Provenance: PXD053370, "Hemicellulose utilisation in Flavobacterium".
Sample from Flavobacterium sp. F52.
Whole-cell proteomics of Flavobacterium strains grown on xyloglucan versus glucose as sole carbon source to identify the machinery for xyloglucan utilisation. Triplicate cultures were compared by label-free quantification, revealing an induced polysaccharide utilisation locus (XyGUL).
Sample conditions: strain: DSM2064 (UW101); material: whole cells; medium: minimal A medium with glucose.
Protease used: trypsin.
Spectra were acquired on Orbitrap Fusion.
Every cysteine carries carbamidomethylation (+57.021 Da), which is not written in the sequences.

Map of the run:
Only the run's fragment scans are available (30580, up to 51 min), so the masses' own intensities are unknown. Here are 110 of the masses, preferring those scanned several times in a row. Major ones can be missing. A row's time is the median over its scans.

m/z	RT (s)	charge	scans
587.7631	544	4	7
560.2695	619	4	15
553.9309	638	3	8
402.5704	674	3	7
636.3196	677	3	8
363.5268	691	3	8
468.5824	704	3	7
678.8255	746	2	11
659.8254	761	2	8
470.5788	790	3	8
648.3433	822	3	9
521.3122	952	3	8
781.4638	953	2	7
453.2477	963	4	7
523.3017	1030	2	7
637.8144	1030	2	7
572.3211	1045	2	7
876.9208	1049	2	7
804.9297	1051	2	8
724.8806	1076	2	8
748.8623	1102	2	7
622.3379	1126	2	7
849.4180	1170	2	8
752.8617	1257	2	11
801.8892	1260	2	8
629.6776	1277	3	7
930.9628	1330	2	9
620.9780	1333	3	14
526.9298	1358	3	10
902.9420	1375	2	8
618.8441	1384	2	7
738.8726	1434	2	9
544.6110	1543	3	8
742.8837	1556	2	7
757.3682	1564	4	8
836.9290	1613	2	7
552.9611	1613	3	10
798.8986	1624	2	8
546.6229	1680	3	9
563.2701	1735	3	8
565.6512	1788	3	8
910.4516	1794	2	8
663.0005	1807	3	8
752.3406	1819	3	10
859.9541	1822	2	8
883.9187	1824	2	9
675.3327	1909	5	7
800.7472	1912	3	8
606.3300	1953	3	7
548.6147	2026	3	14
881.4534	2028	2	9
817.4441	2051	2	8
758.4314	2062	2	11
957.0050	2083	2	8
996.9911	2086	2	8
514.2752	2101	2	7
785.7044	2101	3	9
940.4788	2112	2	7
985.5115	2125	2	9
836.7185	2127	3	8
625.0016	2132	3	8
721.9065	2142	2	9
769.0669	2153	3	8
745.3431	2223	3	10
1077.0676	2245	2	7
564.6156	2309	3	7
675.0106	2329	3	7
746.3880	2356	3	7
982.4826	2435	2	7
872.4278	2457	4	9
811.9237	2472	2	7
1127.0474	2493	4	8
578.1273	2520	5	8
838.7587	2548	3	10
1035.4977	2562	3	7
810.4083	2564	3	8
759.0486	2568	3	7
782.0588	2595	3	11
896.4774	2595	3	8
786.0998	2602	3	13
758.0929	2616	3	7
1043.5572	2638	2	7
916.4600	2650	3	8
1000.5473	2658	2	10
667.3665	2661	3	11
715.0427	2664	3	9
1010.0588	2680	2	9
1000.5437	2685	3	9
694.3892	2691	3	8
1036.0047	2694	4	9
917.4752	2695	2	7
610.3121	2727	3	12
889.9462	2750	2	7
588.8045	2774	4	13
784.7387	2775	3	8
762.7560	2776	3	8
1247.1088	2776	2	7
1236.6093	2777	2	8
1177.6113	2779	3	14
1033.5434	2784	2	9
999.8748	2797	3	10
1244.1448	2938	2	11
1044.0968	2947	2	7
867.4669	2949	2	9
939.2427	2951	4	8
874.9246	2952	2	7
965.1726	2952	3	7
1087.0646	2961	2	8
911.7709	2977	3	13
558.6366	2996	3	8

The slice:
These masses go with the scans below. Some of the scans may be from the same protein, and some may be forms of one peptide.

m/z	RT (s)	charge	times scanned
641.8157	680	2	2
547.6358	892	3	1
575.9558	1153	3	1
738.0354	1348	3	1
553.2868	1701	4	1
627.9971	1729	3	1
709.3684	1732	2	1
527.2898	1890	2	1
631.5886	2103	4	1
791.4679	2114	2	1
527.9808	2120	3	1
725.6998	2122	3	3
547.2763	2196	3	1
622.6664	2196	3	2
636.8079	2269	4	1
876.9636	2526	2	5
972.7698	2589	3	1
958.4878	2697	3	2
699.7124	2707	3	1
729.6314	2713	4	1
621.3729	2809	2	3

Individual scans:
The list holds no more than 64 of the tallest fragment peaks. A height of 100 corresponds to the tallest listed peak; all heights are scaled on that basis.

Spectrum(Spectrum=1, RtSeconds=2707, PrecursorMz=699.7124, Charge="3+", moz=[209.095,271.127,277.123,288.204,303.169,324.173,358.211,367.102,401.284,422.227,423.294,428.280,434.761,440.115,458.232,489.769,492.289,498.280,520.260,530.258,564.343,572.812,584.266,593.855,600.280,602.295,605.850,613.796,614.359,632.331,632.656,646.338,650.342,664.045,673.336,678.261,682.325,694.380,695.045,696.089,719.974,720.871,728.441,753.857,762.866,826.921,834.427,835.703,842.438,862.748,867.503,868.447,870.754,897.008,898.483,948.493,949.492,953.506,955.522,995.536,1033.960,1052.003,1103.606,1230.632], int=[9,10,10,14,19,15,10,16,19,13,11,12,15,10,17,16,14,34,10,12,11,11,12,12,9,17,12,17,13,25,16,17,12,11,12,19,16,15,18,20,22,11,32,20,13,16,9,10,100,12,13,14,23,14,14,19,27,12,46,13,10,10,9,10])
Call: SIKVPNLNEFIDYYILR (99%)
Peak assignments: 288.204 = y(2), 401.284 = y(3), 428.280 = b(4), 489.769 = b(9)-NH3^2, 498.280 = b(9)^2, 564.343 = y(4), 673.336 = y(10)^2, 720.871 = y(11)-H2O^2, 826.921 = y(13)-NH3^2, 842.438 = y(6), 953.506 = b(16)-NH3^2, 955.522 = y(7), 995.536 = b(9)

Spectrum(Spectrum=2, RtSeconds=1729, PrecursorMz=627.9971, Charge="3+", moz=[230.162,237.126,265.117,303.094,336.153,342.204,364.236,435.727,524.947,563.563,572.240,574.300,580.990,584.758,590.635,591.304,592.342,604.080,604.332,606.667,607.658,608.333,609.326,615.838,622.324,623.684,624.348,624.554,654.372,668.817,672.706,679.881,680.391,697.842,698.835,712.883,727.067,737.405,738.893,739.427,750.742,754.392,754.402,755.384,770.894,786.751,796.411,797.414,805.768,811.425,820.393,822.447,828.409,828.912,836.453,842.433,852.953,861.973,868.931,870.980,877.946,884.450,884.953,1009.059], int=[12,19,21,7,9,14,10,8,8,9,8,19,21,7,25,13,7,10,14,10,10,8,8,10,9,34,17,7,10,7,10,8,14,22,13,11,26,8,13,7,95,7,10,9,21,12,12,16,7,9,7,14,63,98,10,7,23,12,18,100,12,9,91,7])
Call: ILDADRNALM[+15.9949]QHLLDK (90%)
From: DegT/DnrJ/EryC1/StrS aminotransferase (NU08_1484, A0A444W1N8, Flavobacterium anhuiense)
Peak assignments: 342.204 = b(3), 364.236 = int(HLL), 591.304 = y(10)-NH3^2, 606.667 = prec-CH4SO^3, 608.333 = y(5)-NH3, 622.324 = prec-NH3^3, 697.842 = b(12)^2, 738.893 = y(13)-CH4SO^2, 754.392 = b(13)^2, 770.894 = y(13)^2, 796.411 = y(14)-CH4SO^2, 828.409 = y(14)^2, 828.912 = y(14)^2 M+1, 852.953 = y(15)-CH4SO^2, 884.953 = y(15)^2

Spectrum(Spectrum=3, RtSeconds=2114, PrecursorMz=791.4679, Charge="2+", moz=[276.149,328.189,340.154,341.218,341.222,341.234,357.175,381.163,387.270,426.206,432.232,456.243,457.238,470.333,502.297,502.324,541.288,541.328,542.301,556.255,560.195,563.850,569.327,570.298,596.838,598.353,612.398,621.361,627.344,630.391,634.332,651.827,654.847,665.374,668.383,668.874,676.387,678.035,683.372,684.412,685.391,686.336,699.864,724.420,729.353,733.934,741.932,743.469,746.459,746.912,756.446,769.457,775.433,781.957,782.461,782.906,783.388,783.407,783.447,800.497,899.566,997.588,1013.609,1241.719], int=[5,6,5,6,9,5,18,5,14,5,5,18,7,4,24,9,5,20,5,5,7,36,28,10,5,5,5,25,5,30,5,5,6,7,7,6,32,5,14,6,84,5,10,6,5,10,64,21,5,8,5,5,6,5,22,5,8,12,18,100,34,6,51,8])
Call: VLQDLNVGIKDVIR (99%)
Peak assignments: 341.218 = b(3), 357.175 = int(LQD), 387.270 = y(3), 456.243 = b(4), 502.297 = y(4), 563.850 = y(10)^2, 569.327 = b(5), 621.361 = y(11)^2, 630.391 = y(5), 676.387 = y(12)-H2O^2, 683.372 = b(6), 685.391 = y(12)^2, 741.932 = y(13)^2, 743.469 = y(6), 782.461 = prec-H2O^2, 800.497 = y(7), 899.566 = y(8), 1013.609 = y(9), 1241.719 = y(11)

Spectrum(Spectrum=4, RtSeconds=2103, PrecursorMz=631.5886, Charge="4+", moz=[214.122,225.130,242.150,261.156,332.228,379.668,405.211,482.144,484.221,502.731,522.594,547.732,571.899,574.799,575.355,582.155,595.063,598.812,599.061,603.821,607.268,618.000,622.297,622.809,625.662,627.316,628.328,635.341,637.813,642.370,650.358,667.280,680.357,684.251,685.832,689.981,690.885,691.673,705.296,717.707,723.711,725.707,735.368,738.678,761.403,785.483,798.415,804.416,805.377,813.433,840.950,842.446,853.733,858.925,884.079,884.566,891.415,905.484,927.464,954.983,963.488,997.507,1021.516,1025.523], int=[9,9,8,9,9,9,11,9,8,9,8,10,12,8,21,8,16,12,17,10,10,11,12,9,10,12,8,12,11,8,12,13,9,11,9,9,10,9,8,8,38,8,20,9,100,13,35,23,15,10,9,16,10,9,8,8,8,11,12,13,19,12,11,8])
Call: IQIMIDKGMDNDKHVLQGLINK (90%)
Peak assignments: 242.150 = b(2), 261.156 = y(2), 575.355 = y(10)^2, 723.711 = y(19)^3, 761.403 = y(20)^3, 785.483 = y(7), 804.416 = y(14)-NH3^2, 884.566 = y(8), 905.484 = y(16)^2

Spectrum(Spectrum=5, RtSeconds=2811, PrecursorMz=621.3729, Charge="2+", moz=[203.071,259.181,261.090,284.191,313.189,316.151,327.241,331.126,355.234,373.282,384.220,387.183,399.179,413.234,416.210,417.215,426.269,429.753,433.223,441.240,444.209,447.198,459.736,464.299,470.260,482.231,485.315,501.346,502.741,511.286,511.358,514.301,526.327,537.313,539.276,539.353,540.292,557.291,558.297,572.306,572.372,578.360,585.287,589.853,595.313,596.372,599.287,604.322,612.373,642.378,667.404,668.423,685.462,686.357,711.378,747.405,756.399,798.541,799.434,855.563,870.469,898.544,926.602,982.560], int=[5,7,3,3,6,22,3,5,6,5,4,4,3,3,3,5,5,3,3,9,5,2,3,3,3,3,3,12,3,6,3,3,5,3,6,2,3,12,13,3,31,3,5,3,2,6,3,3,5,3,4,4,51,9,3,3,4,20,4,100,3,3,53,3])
Call: SDIAGILAQLLK (99%)
Peak assignments: 313.189 = int(LAQ), 316.151 = b(3), 355.234 = int(QLL), 373.282 = y(3), 387.183 = b(4), 416.210 = a(5), 426.269 = int(ILAQ), 444.209 = b(5), 501.346 = y(4), 539.276 = b(6)-H2O, 557.291 = b(6), 572.372 = y(5), 612.373 = prec-H2O^2, 668.423 = y(6)-NH3, 685.462 = y(6), 798.541 = y(7), 855.563 = y(8), 926.602 = y(9), 982.560 = b(10)

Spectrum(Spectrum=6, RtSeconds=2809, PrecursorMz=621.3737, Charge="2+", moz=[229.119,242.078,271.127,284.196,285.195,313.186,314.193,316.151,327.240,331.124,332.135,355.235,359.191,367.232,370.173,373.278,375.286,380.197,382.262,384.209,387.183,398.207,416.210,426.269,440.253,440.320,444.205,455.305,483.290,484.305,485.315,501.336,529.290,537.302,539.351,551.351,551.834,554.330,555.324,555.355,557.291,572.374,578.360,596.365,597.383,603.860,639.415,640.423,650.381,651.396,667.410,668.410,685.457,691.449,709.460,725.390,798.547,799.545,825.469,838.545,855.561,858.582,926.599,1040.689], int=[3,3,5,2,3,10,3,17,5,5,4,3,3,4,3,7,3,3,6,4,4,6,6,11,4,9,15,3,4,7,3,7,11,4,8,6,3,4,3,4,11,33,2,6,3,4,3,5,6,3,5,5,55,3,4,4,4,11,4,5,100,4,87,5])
Same precursor as scan 5 and at about the same time. The peaks in common include scan 5's b(6), y(3), y(4), y(5), y(6), y(7), y(8) and y(9).
Call: SDIAGILAQLLK (99%)
Peak assignments: 229.119 = int(DI), 284.196 = int(GIL), 313.186 = int(LAQ), 316.151 = b(3), 359.191 = a(4), 373.278 = y(3), 387.183 = b(4), 416.210 = a(5), 426.269 = int(ILAQ), 444.205 = b(5), 484.305 = y(4)-NH3, 501.336 = y(4), 555.355 = y(5)-NH3, 557.291 = b(6), 572.374 = y(5), 685.457 = y(6), 798.547 = y(7), 838.545 = y(8)-NH3, 855.561 = y(8), 926.599 = y(9)

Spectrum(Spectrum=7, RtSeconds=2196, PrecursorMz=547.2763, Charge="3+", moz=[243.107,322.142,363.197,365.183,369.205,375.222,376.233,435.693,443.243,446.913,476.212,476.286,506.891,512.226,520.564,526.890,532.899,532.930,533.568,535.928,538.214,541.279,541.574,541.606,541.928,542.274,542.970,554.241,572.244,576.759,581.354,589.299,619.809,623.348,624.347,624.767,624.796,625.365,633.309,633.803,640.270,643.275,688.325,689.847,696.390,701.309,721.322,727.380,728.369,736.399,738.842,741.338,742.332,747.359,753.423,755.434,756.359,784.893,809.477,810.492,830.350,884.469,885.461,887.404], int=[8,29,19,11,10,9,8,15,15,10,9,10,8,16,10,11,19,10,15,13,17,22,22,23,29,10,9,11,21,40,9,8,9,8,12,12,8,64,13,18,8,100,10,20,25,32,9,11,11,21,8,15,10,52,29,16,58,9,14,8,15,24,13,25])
Call: DADRNALMQHLLDK (99%)
From: DegT/DnrJ/EryC1/StrS aminotransferase (NU08_1484, A0A444W1N8, Flavobacterium anhuiense)
Peak assignments: 322.142 = b(6)^2, 375.222 = y(3), 435.693 = b(8)-NH3^2, 446.913 = y(11)^3, 541.279 = prec-H2O^3, 541.606 = prec-NH3^3, 572.244 = b(5), 576.759 = b(10)^2, 624.796 = b(11)-NH3^2, 625.365 = y(5), 633.309 = b(11)^2, 643.275 = b(6), 689.847 = b(12)^2, 727.380 = y(12)^2, 728.369 = a(7), 736.399 = y(6)-NH3, 738.842 = b(13)-NH3^2, 747.359 = b(13)^2, 753.423 = y(6), 756.359 = b(7), 884.469 = y(7), 887.404 = b(8)

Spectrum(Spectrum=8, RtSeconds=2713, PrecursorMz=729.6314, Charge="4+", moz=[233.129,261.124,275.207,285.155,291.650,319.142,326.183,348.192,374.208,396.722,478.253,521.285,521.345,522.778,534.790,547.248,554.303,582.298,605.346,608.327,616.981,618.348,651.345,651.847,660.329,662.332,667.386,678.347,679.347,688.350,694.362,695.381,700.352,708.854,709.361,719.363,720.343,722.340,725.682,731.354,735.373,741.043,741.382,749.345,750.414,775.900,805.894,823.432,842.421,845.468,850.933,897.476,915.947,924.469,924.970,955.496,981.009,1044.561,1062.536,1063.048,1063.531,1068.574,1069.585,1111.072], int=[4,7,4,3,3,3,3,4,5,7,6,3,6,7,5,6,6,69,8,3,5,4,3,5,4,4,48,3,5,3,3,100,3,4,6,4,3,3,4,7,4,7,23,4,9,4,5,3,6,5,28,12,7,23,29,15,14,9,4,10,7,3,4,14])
Call: DRVPNIPYLFGNLDGTVFFNDVFKK (99%)
Peak assignments: 233.129 = int(PY-CO), 261.124 = int(PY), 275.207 = y(2), 285.155 = int(GNL), 291.650 = b(5)^2, 348.192 = b(6)^2, 374.208 = int(IPY), 396.722 = b(7)^2, 478.253 = b(8)^2, 521.345 = y(4), 522.778 = y(8)^2, 534.790 = b(9)^2, 554.303 = a(5), 582.298 = b(5), 608.327 = b(10)^2, 651.345 = y(11)^2, 651.847 = y(11)^2 M+1, 667.386 = a(6), 678.347 = b(6)-NH3, 695.381 = b(6), 700.352 = y(12)-NH3^2, 708.854 = y(12)^2, 709.361 = y(12)^2 M+1, 741.043 = y(19)^3, 750.414 = y(6), 842.421 = y(15)-NH3^2, 850.933 = y(15)^2, 897.476 = y(7), 915.947 = y(16)-NH3^2, 924.469 = y(16)^2, 924.970 = y(16)^2 M+1, 955.496 = b(8), 981.009 = y(17)^2, 1044.561 = y(8), 1062.536 = y(18)^2, 1068.574 = b(9), 1069.585 = b(9) M+1, 1111.072 = y(19)^2

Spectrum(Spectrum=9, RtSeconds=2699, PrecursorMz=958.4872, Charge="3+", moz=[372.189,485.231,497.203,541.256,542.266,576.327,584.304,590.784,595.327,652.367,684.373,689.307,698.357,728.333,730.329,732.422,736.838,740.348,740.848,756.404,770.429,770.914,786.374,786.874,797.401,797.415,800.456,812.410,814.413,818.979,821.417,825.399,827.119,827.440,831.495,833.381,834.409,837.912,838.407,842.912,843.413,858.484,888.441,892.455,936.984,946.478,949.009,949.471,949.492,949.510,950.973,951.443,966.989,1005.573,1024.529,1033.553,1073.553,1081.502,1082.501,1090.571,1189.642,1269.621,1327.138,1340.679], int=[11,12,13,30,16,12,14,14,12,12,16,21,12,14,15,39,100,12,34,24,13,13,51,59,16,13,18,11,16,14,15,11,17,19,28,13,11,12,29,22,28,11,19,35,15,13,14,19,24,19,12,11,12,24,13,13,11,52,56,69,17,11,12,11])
Call: SKVDDDVLDNLEEVLVGSDVGVNTTLK (90%)
Peak assignments: 372.189 = int(GVNT), 485.231 = b(9)-H2O^2, 576.327 = y(5), 595.327 = y(12)^2, 728.333 = b(13)-NH3^2, 732.422 = y(7), 736.838 = b(13)^2, 786.374 = b(14)^2, 786.874 = b(14)^2 M+1, 831.495 = y(8), 834.409 = b(15)-NH3^2, 842.912 = b(15)^2, 843.413 = b(15)^2 M+1, 892.455 = b(16)^2, 1033.553 = y(10), 1073.553 = y(11)-NH3, 1090.571 = y(11), 1189.642 = y(12)

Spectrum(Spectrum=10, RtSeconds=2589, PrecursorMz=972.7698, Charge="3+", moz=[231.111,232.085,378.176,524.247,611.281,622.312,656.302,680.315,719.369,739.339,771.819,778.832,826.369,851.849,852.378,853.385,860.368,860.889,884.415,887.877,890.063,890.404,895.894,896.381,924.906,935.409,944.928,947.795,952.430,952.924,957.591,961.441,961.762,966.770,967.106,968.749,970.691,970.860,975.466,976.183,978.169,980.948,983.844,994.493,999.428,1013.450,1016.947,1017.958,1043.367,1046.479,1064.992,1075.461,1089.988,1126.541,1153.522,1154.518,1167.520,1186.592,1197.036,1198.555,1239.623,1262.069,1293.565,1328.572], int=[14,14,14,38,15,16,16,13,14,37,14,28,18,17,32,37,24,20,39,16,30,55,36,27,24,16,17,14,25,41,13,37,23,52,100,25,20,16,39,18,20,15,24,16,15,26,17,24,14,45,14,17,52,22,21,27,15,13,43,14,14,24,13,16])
Call: FTFQSQSN[+0.9840]GSKPMDYALEDFFGSSPK (80%); something else (20%)
Peak assignments: 231.111 = b(2)-H2O, 378.176 = b(3)-H2O, 524.247 = b(4), 611.281 = b(5), 622.312 = y(6), 739.339 = b(6), 778.832 = b(14)^2, 826.369 = b(7), 851.849 = b(15)-NH3^2, 852.378 = y(15)^2, 860.368 = b(15)^2, 884.415 = y(8), 890.063 = y(24)^3, 890.404 = y(24)^3 M+1, 895.894 = b(16)^2, 952.430 = b(17)^2, 952.924 = b(17)^2 M+1, 966.770 = prec-H2O^3, 967.106 = prec-NH3^3, 1013.450 = y(9), 1016.947 = b(18)^2, 1126.541 = y(10), 1153.522 = y(21)^2, 1197.036 = y(22)^2, 1293.565 = b(23)^2, 1328.572 = b(24)-NH3^2

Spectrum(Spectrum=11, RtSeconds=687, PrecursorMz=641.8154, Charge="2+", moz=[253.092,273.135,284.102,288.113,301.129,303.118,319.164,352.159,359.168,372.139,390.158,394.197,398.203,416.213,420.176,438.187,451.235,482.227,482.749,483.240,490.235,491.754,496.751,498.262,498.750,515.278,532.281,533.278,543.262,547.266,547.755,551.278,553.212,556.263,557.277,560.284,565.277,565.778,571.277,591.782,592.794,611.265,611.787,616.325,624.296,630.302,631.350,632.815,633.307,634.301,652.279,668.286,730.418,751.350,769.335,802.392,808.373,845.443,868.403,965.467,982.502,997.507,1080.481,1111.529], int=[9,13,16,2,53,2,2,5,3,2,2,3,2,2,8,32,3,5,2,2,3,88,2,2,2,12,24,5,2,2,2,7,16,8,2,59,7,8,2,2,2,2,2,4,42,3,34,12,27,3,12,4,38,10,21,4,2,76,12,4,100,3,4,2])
Call: YHHDVVGVNSR (99%)
From: DegT/DnrJ/EryC1/StrS aminotransferase (NU08_1484, A0A444W1N8, Flavobacterium anhuiense)
Peak assignments: 253.092 = int(HD), 273.135 = a(2), 301.129 = b(2), 352.159 = int(HDV), 359.168 = y(3)-NH3, 420.176 = b(3)-H2O, 438.187 = b(3), 482.749 = y(9)-H2O^2, 483.240 = y(9)-NH3^2, 491.754 = y(9)^2, 532.281 = y(5), 551.278 = y(10)-H2O^2, 553.212 = b(4), 560.284 = y(10)^2, 631.350 = y(6), 632.815 = prec-H2O^2, 633.307 = prec-NH3^2, 652.279 = b(5), 730.418 = y(7), 751.350 = b(6), 808.373 = b(7), 845.443 = y(8), 965.467 = y(9)-NH3, 982.502 = y(9)
Probably mixed in: TADKVTGEYNGK/2 at m/z 641.82, with 416.213 = b(4), 515.278 = b(5), 616.325 = b(6), 802.392 = b(8)

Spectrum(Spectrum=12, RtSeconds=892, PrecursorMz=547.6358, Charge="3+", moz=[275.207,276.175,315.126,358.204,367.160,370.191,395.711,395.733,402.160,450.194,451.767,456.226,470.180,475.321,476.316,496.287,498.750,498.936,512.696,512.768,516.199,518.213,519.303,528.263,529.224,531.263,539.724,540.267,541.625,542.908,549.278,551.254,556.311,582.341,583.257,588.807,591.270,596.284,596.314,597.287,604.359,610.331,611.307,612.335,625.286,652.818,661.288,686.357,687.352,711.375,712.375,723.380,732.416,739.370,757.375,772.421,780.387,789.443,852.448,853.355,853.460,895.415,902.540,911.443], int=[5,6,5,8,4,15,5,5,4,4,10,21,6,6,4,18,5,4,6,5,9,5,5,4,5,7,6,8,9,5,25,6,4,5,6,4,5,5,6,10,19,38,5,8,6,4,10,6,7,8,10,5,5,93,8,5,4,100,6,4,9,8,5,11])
Call: IRPENEIGQESIKK (99%)
Peak assignments: 275.207 = y(2), 315.126 = int(GQE), 358.204 = y(6)-NH3^2, 370.191 = b(6)^2, 402.160 = int(GQES), 451.767 = y(8)^2, 475.321 = y(4), 496.287 = b(4), 541.625 = prec-H2O^3, 604.359 = y(5), 610.331 = b(5), 686.357 = y(12)^2, 711.375 = a(6), 732.416 = y(6), 739.370 = b(6), 772.421 = y(7)-NH3, 789.443 = y(7), 852.448 = b(7), 902.540 = y(8)

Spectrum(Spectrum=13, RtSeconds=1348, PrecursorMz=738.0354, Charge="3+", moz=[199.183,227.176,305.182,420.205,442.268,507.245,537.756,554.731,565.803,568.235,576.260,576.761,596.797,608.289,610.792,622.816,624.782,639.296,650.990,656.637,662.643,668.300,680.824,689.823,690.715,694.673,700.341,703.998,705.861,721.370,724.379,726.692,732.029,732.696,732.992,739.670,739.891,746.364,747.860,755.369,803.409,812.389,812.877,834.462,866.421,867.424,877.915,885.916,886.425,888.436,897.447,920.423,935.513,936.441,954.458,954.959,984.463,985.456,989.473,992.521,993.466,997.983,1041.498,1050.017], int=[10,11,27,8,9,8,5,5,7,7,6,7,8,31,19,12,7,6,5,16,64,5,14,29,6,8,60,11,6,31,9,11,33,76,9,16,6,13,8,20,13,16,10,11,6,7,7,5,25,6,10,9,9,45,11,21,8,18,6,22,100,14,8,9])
Call: ILNTFNHENHGTLITSN[+0.9840]SAK (98%)
Peak assignments: 199.183 = a(2), 227.176 = b(2), 305.182 = y(3), 420.205 = y(4), 442.268 = b(4), 507.245 = y(5), 608.289 = y(6), 610.792 = b(10)^2, 639.296 = b(11)^2, 662.643 = y(18)^3, 680.824 = b(12)-H2O^2, 689.823 = b(12)^2, 700.341 = y(19)^3, 721.370 = y(7), 732.029 = prec-H2O^3, 746.364 = b(13)^2, 755.369 = y(14)^2, 812.389 = y(15)^2, 834.462 = y(8), 885.916 = y(16)^2, 888.436 = b(16)-NH3^2, 935.513 = y(9), 936.441 = y(17)^2, 954.458 = b(17)^2, 954.959 = b(17)^2 M+1, 984.463 = y(18)-H2O^2, 989.473 = b(18)-NH3^2, 992.521 = y(10), 993.466 = y(18)^2, 997.983 = b(18)^2, 1041.498 = y(19)-NH3^2, 1050.017 = y(19)^2

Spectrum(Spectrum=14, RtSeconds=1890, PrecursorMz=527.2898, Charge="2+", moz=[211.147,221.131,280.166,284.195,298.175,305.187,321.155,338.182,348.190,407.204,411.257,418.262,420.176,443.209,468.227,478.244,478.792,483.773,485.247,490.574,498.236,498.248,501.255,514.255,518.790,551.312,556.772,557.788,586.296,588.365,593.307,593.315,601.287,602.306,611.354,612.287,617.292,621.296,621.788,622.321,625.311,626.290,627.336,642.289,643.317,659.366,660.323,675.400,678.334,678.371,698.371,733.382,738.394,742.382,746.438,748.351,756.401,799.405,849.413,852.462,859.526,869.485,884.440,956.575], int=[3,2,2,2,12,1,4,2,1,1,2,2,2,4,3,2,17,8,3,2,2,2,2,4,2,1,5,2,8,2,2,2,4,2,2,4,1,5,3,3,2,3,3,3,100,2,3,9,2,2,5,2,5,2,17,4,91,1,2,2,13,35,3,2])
Call: SPIIGTFYR (99%)
From: Biotin carboxyl carrier protein of acetyl-CoA carboxylase (NU08_1643, A0A444W0B6, Flavobacterium anhuiense)
Peak assignments: 280.166 = b(3)-H2O, 284.195 = int(IIG), 298.175 = b(3), 321.155 = y(2)-NH3, 338.182 = y(2), 411.257 = b(4), 468.227 = y(3)-NH3, 483.773 = y(8)^2, 485.247 = y(3), 551.312 = b(6)-H2O, 586.296 = y(4), 625.311 = y(5)-H2O, 626.290 = y(5)-NH3, 643.317 = y(5), 738.394 = y(6)-H2O, 756.401 = y(6), 852.462 = y(7)-NH3, 869.485 = y(7)

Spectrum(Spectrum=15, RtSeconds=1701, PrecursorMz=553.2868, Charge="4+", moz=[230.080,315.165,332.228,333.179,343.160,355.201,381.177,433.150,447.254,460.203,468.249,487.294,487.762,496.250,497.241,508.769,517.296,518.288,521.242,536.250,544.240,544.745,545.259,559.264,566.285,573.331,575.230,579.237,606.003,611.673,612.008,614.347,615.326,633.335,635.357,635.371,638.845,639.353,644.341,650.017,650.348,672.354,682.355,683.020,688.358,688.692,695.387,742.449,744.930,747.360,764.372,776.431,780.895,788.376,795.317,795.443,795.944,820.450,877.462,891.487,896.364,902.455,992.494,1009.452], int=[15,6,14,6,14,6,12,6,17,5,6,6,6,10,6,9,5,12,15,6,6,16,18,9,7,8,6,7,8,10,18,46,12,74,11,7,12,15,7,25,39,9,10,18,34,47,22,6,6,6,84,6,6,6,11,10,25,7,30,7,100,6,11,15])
Call: no peptide assigned

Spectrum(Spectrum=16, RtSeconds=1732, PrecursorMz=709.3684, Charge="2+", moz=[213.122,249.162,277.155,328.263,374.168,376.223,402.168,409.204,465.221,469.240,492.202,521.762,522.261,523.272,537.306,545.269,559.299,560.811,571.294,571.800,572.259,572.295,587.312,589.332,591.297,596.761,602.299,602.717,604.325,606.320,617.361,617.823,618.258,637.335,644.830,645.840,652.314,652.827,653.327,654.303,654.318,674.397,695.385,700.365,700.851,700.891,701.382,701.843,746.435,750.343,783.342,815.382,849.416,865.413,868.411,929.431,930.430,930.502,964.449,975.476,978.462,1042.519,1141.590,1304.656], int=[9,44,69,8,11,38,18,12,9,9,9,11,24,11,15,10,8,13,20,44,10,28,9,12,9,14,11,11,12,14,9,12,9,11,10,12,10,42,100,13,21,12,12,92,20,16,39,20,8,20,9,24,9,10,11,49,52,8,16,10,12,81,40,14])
Call: IYVINDYKDFK (99%)
Peak assignments: 249.162 = a(2), 277.155 = b(2), 376.223 = b(3), 409.204 = y(3), 465.221 = y(7)^2, 521.762 = y(8)^2, 537.306 = y(4), 571.294 = y(9)^2, 652.827 = y(10)^2, 700.365 = y(5), 700.851 = prec-NH3^2, 815.382 = y(6), 929.431 = y(7), 930.430 = y(7) M+1, 1042.519 = y(8), 1141.590 = y(9), 1304.656 = y(10)

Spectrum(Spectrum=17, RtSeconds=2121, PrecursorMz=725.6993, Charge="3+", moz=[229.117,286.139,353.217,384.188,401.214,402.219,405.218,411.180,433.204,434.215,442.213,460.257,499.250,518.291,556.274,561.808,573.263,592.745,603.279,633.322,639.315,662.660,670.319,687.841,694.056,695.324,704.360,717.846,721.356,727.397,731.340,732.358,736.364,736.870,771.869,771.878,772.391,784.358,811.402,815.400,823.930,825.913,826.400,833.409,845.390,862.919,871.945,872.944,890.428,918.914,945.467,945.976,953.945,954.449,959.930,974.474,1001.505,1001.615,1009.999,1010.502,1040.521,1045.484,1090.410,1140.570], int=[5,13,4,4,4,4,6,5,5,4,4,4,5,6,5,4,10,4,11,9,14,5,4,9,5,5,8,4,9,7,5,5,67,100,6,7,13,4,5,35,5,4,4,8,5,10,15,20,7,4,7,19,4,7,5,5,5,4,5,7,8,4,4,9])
Call: GVEFLSAPPHTYYQAIPER (99%)
Peak assignments: 286.139 = b(3), 384.188 = y(3)-NH3, 401.214 = y(3), 433.204 = b(4), 633.322 = b(6), 639.315 = y(10)^2, 687.841 = y(11)^2, 704.360 = b(7), 736.364 = y(12)^2, 736.870 = y(12)^2 M+1, 771.878 = y(13)^2, 815.400 = y(14)^2, 871.945 = y(15)^2, 945.467 = y(16)^2, 1009.999 = y(17)^2, 1010.502 = y(17)^2 M+1, 1140.570 = y(9)

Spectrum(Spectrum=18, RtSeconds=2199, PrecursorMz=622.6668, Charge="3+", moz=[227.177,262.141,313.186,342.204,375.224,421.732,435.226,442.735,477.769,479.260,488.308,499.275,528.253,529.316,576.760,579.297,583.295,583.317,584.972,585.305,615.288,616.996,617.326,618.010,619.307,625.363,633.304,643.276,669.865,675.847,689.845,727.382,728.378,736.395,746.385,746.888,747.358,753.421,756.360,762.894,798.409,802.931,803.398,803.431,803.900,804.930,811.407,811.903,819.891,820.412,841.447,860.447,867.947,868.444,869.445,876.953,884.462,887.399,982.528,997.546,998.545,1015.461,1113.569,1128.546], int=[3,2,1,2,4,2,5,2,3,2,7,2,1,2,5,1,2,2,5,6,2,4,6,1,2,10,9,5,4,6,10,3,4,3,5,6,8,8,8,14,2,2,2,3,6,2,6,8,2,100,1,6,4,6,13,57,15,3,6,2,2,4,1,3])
Against scan 2, the neutral mass is about 15.99 Da lighter. Shared peaks include scan 2's b(3). Moved by the same mass, divided by the ion's charge: scan 2's b(12)^2 to 689.845, b(13)^2 to 746.385, y(13)^2 to 762.894, y(14)^2 to 820.412, y(15)^2 to 876.953.
Call: ILDADRNALMQHLLDK (99%)
From: DegT/DnrJ/EryC1/StrS aminotransferase (NU08_1484, A0A444W1N8, Flavobacterium anhuiense)
Peak assignments: 227.177 = b(2), 262.141 = y(2), 313.186 = y(5)^2, 342.204 = b(3), 375.224 = y(3), 435.226 = b(8)^2, 442.735 = y(7)^2, 479.260 = int(HLLD), 488.308 = y(4), 499.275 = y(8)^2, 584.972 = y(15)^3, 585.305 = y(15)^3 M+1, 616.996 = prec-NH3^3, 617.326 = prec-NH3^3 M+1, 625.363 = y(5), 669.865 = y(11)^2, 689.845 = b(12)^2, 727.382 = y(12)^2, 736.395 = y(6)-NH3, 746.385 = b(13)^2, 746.888 = b(13)^2 M+1, 753.421 = y(6), 762.894 = y(13)^2, 798.409 = b(7), 802.931 = b(14)^2, 803.431 = b(14)^2 M+1, 811.407 = y(14)-H2O^2, 811.903 = y(14)-NH3^2, 820.412 = y(14)^2, 841.447 = a(8), 860.447 = b(15)^2, 867.947 = y(15)-H2O^2, 868.444 = y(15)-NH3^2, 869.445 = b(8), 876.953 = y(15)^2, 884.462 = y(7), 982.528 = b(9), 997.546 = y(8), 998.545 = y(8) M+1, 1113.569 = b(10)

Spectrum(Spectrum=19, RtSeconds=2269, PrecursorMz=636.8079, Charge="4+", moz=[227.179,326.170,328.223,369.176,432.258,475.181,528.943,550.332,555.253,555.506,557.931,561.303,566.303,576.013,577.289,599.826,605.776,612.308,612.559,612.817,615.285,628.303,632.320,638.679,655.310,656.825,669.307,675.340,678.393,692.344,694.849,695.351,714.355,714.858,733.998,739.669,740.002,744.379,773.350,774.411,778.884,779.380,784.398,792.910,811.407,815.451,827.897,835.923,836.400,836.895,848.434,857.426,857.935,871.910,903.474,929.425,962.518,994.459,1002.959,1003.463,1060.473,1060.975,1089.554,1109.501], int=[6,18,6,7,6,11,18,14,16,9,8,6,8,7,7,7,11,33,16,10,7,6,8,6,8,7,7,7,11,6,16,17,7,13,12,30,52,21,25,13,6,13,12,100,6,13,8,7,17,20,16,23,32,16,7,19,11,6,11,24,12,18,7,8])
Call: IITPDFDAN[+0.9840]ENDHVFHQYVLR (65%); IITPDFDANEN[+0.9840]DHVFHQYVLR (30%)
From: a variant or close relative of DegT/DnrJ/EryC1/StrS aminotransferase (NU08_1484, A0A444W1N8, Flavobacterium anhuiense)
Peak assignments, taking the likeliest candidate: 328.223 = b(3), 475.181 = int(PDFD), 550.332 = y(4), 557.931 = y(13)^3, 599.826 = y(9)^2, 678.393 = y(5), 714.355 = y(11)^2, 739.669 = y(18)^3, 740.002 = y(18)^3 M+1, 773.350 = y(19)^3, 778.884 = y(12)^2, 815.451 = y(6), 836.400 = y(13)^2, 836.895 = y(13)^2 M+1, 871.910 = y(14)^2, 929.425 = y(15)^2, 962.518 = y(7), 1002.959 = y(16)^2, 1003.463 = y(16)^2 M+1, 1060.473 = y(17)^2, 1060.975 = y(17)^2 M+1

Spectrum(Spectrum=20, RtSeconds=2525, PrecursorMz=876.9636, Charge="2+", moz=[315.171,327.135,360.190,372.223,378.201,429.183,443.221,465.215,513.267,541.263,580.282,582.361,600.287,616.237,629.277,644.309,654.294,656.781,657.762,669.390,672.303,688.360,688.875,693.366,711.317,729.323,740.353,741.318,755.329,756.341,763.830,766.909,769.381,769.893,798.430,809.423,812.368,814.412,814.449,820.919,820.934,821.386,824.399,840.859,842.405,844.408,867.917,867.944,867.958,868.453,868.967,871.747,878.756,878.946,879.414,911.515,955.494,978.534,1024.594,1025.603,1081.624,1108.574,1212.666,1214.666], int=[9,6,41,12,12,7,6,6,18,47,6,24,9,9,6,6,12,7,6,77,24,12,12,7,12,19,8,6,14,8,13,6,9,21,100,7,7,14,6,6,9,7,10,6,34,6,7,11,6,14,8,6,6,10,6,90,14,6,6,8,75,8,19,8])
Call: LTYYMGLLESPIAGPK (99%)
Peak assignments: 327.135 = int(YY), 360.190 = b(3)-H2O, 372.223 = y(4), 378.201 = b(3), 465.215 = int(YMGL), 513.267 = a(4), 541.263 = b(4), 582.361 = y(6), 644.309 = a(5), 654.294 = b(5)-H2O, 669.390 = y(7), 672.303 = b(5), 688.360 = y(13)^2, 711.317 = b(6)-H2O, 729.323 = b(6), 769.893 = y(14)^2, 798.430 = y(8), 814.412 = a(7), 824.399 = b(7)-H2O, 842.405 = b(7), 867.958 = prec-H2O^2, 868.453 = prec-NH3^2, 911.515 = y(9), 955.494 = b(8), 1024.594 = y(10), 1025.603 = y(10) M+1, 1081.624 = y(11), 1212.666 = y(12)

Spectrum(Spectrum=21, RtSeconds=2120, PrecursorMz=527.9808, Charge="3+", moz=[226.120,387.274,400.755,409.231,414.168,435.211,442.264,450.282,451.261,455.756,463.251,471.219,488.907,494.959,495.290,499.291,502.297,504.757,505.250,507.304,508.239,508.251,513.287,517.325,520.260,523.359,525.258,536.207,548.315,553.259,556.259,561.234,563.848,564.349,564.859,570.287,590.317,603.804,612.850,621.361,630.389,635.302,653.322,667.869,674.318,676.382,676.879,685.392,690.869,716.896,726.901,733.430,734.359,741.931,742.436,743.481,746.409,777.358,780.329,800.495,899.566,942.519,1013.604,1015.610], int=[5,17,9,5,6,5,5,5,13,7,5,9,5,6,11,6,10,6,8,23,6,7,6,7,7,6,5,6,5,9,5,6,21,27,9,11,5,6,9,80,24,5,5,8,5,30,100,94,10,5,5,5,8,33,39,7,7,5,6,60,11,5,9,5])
Same neutral mass as scan 3, at another charge and at about the same time. Shared peaks include scan 3's y(6), y(7), y(8), y(9), y(10)^2, y(11)^2, y(12)^2 and y(13)^2.
Call: VLQDLNVGIKDVIR (99%)
Peak assignments: 387.274 = y(3), 400.755 = y(7)^2, 450.282 = y(8)^2, 471.219 = int(QDLN), 494.959 = y(13)^3, 502.297 = y(4), 507.304 = y(9)^2, 563.848 = y(10)^2, 564.349 = y(10)^2 M+1, 612.850 = y(11)-NH3^2, 621.361 = y(11)^2, 630.389 = y(5), 676.382 = y(12)-H2O^2, 676.879 = y(12)-NH3^2, 685.392 = y(12)^2, 733.430 = y(13)-NH3^2, 741.931 = y(13)^2, 742.436 = y(13)^2 M+1, 743.481 = y(6), 800.495 = y(7), 899.566 = y(8), 1013.604 = y(9)

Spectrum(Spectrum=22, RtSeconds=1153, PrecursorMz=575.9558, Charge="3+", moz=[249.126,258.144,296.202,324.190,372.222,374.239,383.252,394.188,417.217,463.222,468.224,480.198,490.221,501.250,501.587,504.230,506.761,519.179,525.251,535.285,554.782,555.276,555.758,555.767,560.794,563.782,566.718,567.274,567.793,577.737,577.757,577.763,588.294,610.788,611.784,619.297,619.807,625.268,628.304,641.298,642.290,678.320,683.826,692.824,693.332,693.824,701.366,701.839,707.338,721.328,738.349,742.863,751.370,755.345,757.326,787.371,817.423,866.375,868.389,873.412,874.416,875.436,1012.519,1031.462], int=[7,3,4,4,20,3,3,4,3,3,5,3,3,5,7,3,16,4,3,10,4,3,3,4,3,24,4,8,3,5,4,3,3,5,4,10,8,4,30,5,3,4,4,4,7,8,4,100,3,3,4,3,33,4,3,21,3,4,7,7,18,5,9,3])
Call: [-17.0265]-QLVFENPKHDYPQK (99%)
Peak assignments: 258.144 = y(2)-NH3, 324.190 = b(3), 372.222 = y(3), 394.188 = y(6)^2, 468.224 = y(11)^3, 501.250 = y(12)^3, 501.587 = y(12)^3 M+1, 506.761 = y(8)^2, 535.285 = y(4), 554.782 = y(9)-H2O^2, 563.782 = y(9)^2, 619.297 = y(10)-H2O^2, 628.304 = y(10)^2, 641.298 = int(PKHDY), 701.839 = y(11)^2, 738.349 = int(PKHDYP), 742.863 = y(12)-NH3^2, 751.370 = y(12)^2, 787.371 = y(6), 1012.519 = y(8)

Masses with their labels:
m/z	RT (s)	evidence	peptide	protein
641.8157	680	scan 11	YHHDVVGVNSR	DegT/DnrJ/EryC1/StrS aminotransferase (A0A444W1N8)
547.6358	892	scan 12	IRPENEIGQESIKK	-
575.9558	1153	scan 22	[-17.0265]-QLVFENPKHDYPQK	-
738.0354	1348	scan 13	ILNTFNHENHGTLITSN[+0.9840]SAK	-
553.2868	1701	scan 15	unassigned	-
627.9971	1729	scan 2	ILDADRNALM[+15.9949]QHLLDK	DegT/DnrJ/EryC1/StrS aminotransferase (A0A444W1N8)
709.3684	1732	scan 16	IYVINDYKDFK	-
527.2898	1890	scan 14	SPIIGTFYR	Biotin carboxyl carrier protein of acetyl-CoA carboxylase (A0A444W0B6)
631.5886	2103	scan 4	IQIMIDKGMDNDKHVLQGLINK	-
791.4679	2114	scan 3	VLQDLNVGIKDVIR	-
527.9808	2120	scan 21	VLQDLNVGIKDVIR	-
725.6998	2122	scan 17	GVEFLSAPPHTYYQAIPER	-
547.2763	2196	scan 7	DADRNALMQHLLDK	DegT/DnrJ/EryC1/StrS aminotransferase (A0A444W1N8)
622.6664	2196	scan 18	ILDADRNALMQHLLDK	DegT/DnrJ/EryC1/StrS aminotransferase (A0A444W1N8)
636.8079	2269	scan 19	IITPDFDAN[+0.9840]ENDHVFHQYVLR (site uncertain)	a variant or close relative of DegT/DnrJ/EryC1/StrS aminotransferase (A0A444W1N8)
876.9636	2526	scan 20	LTYYMGLLESPIAGPK	-
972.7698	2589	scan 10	FTFQSQSN[+0.9840]GSKPMDYALEDFFGSSPK (uncertain)	-
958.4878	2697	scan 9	SKVDDDVLDNLEEVLVGSDVGVNTTLK	-
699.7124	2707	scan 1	SIKVPNLNEFIDYYILR	-
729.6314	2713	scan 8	DRVPNIPYLFGNLDGTVFFNDVFKK	-
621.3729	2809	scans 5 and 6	SDIAGILAQLLK	-

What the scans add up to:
- Scans 2, 7, 11, 18 and 19: 4 peptides of DegT/DnrJ/EryC1/StrS aminotransferase (NU08_1484, A0A444W1N8, Flavobacterium anhuiense) or of its close relatives.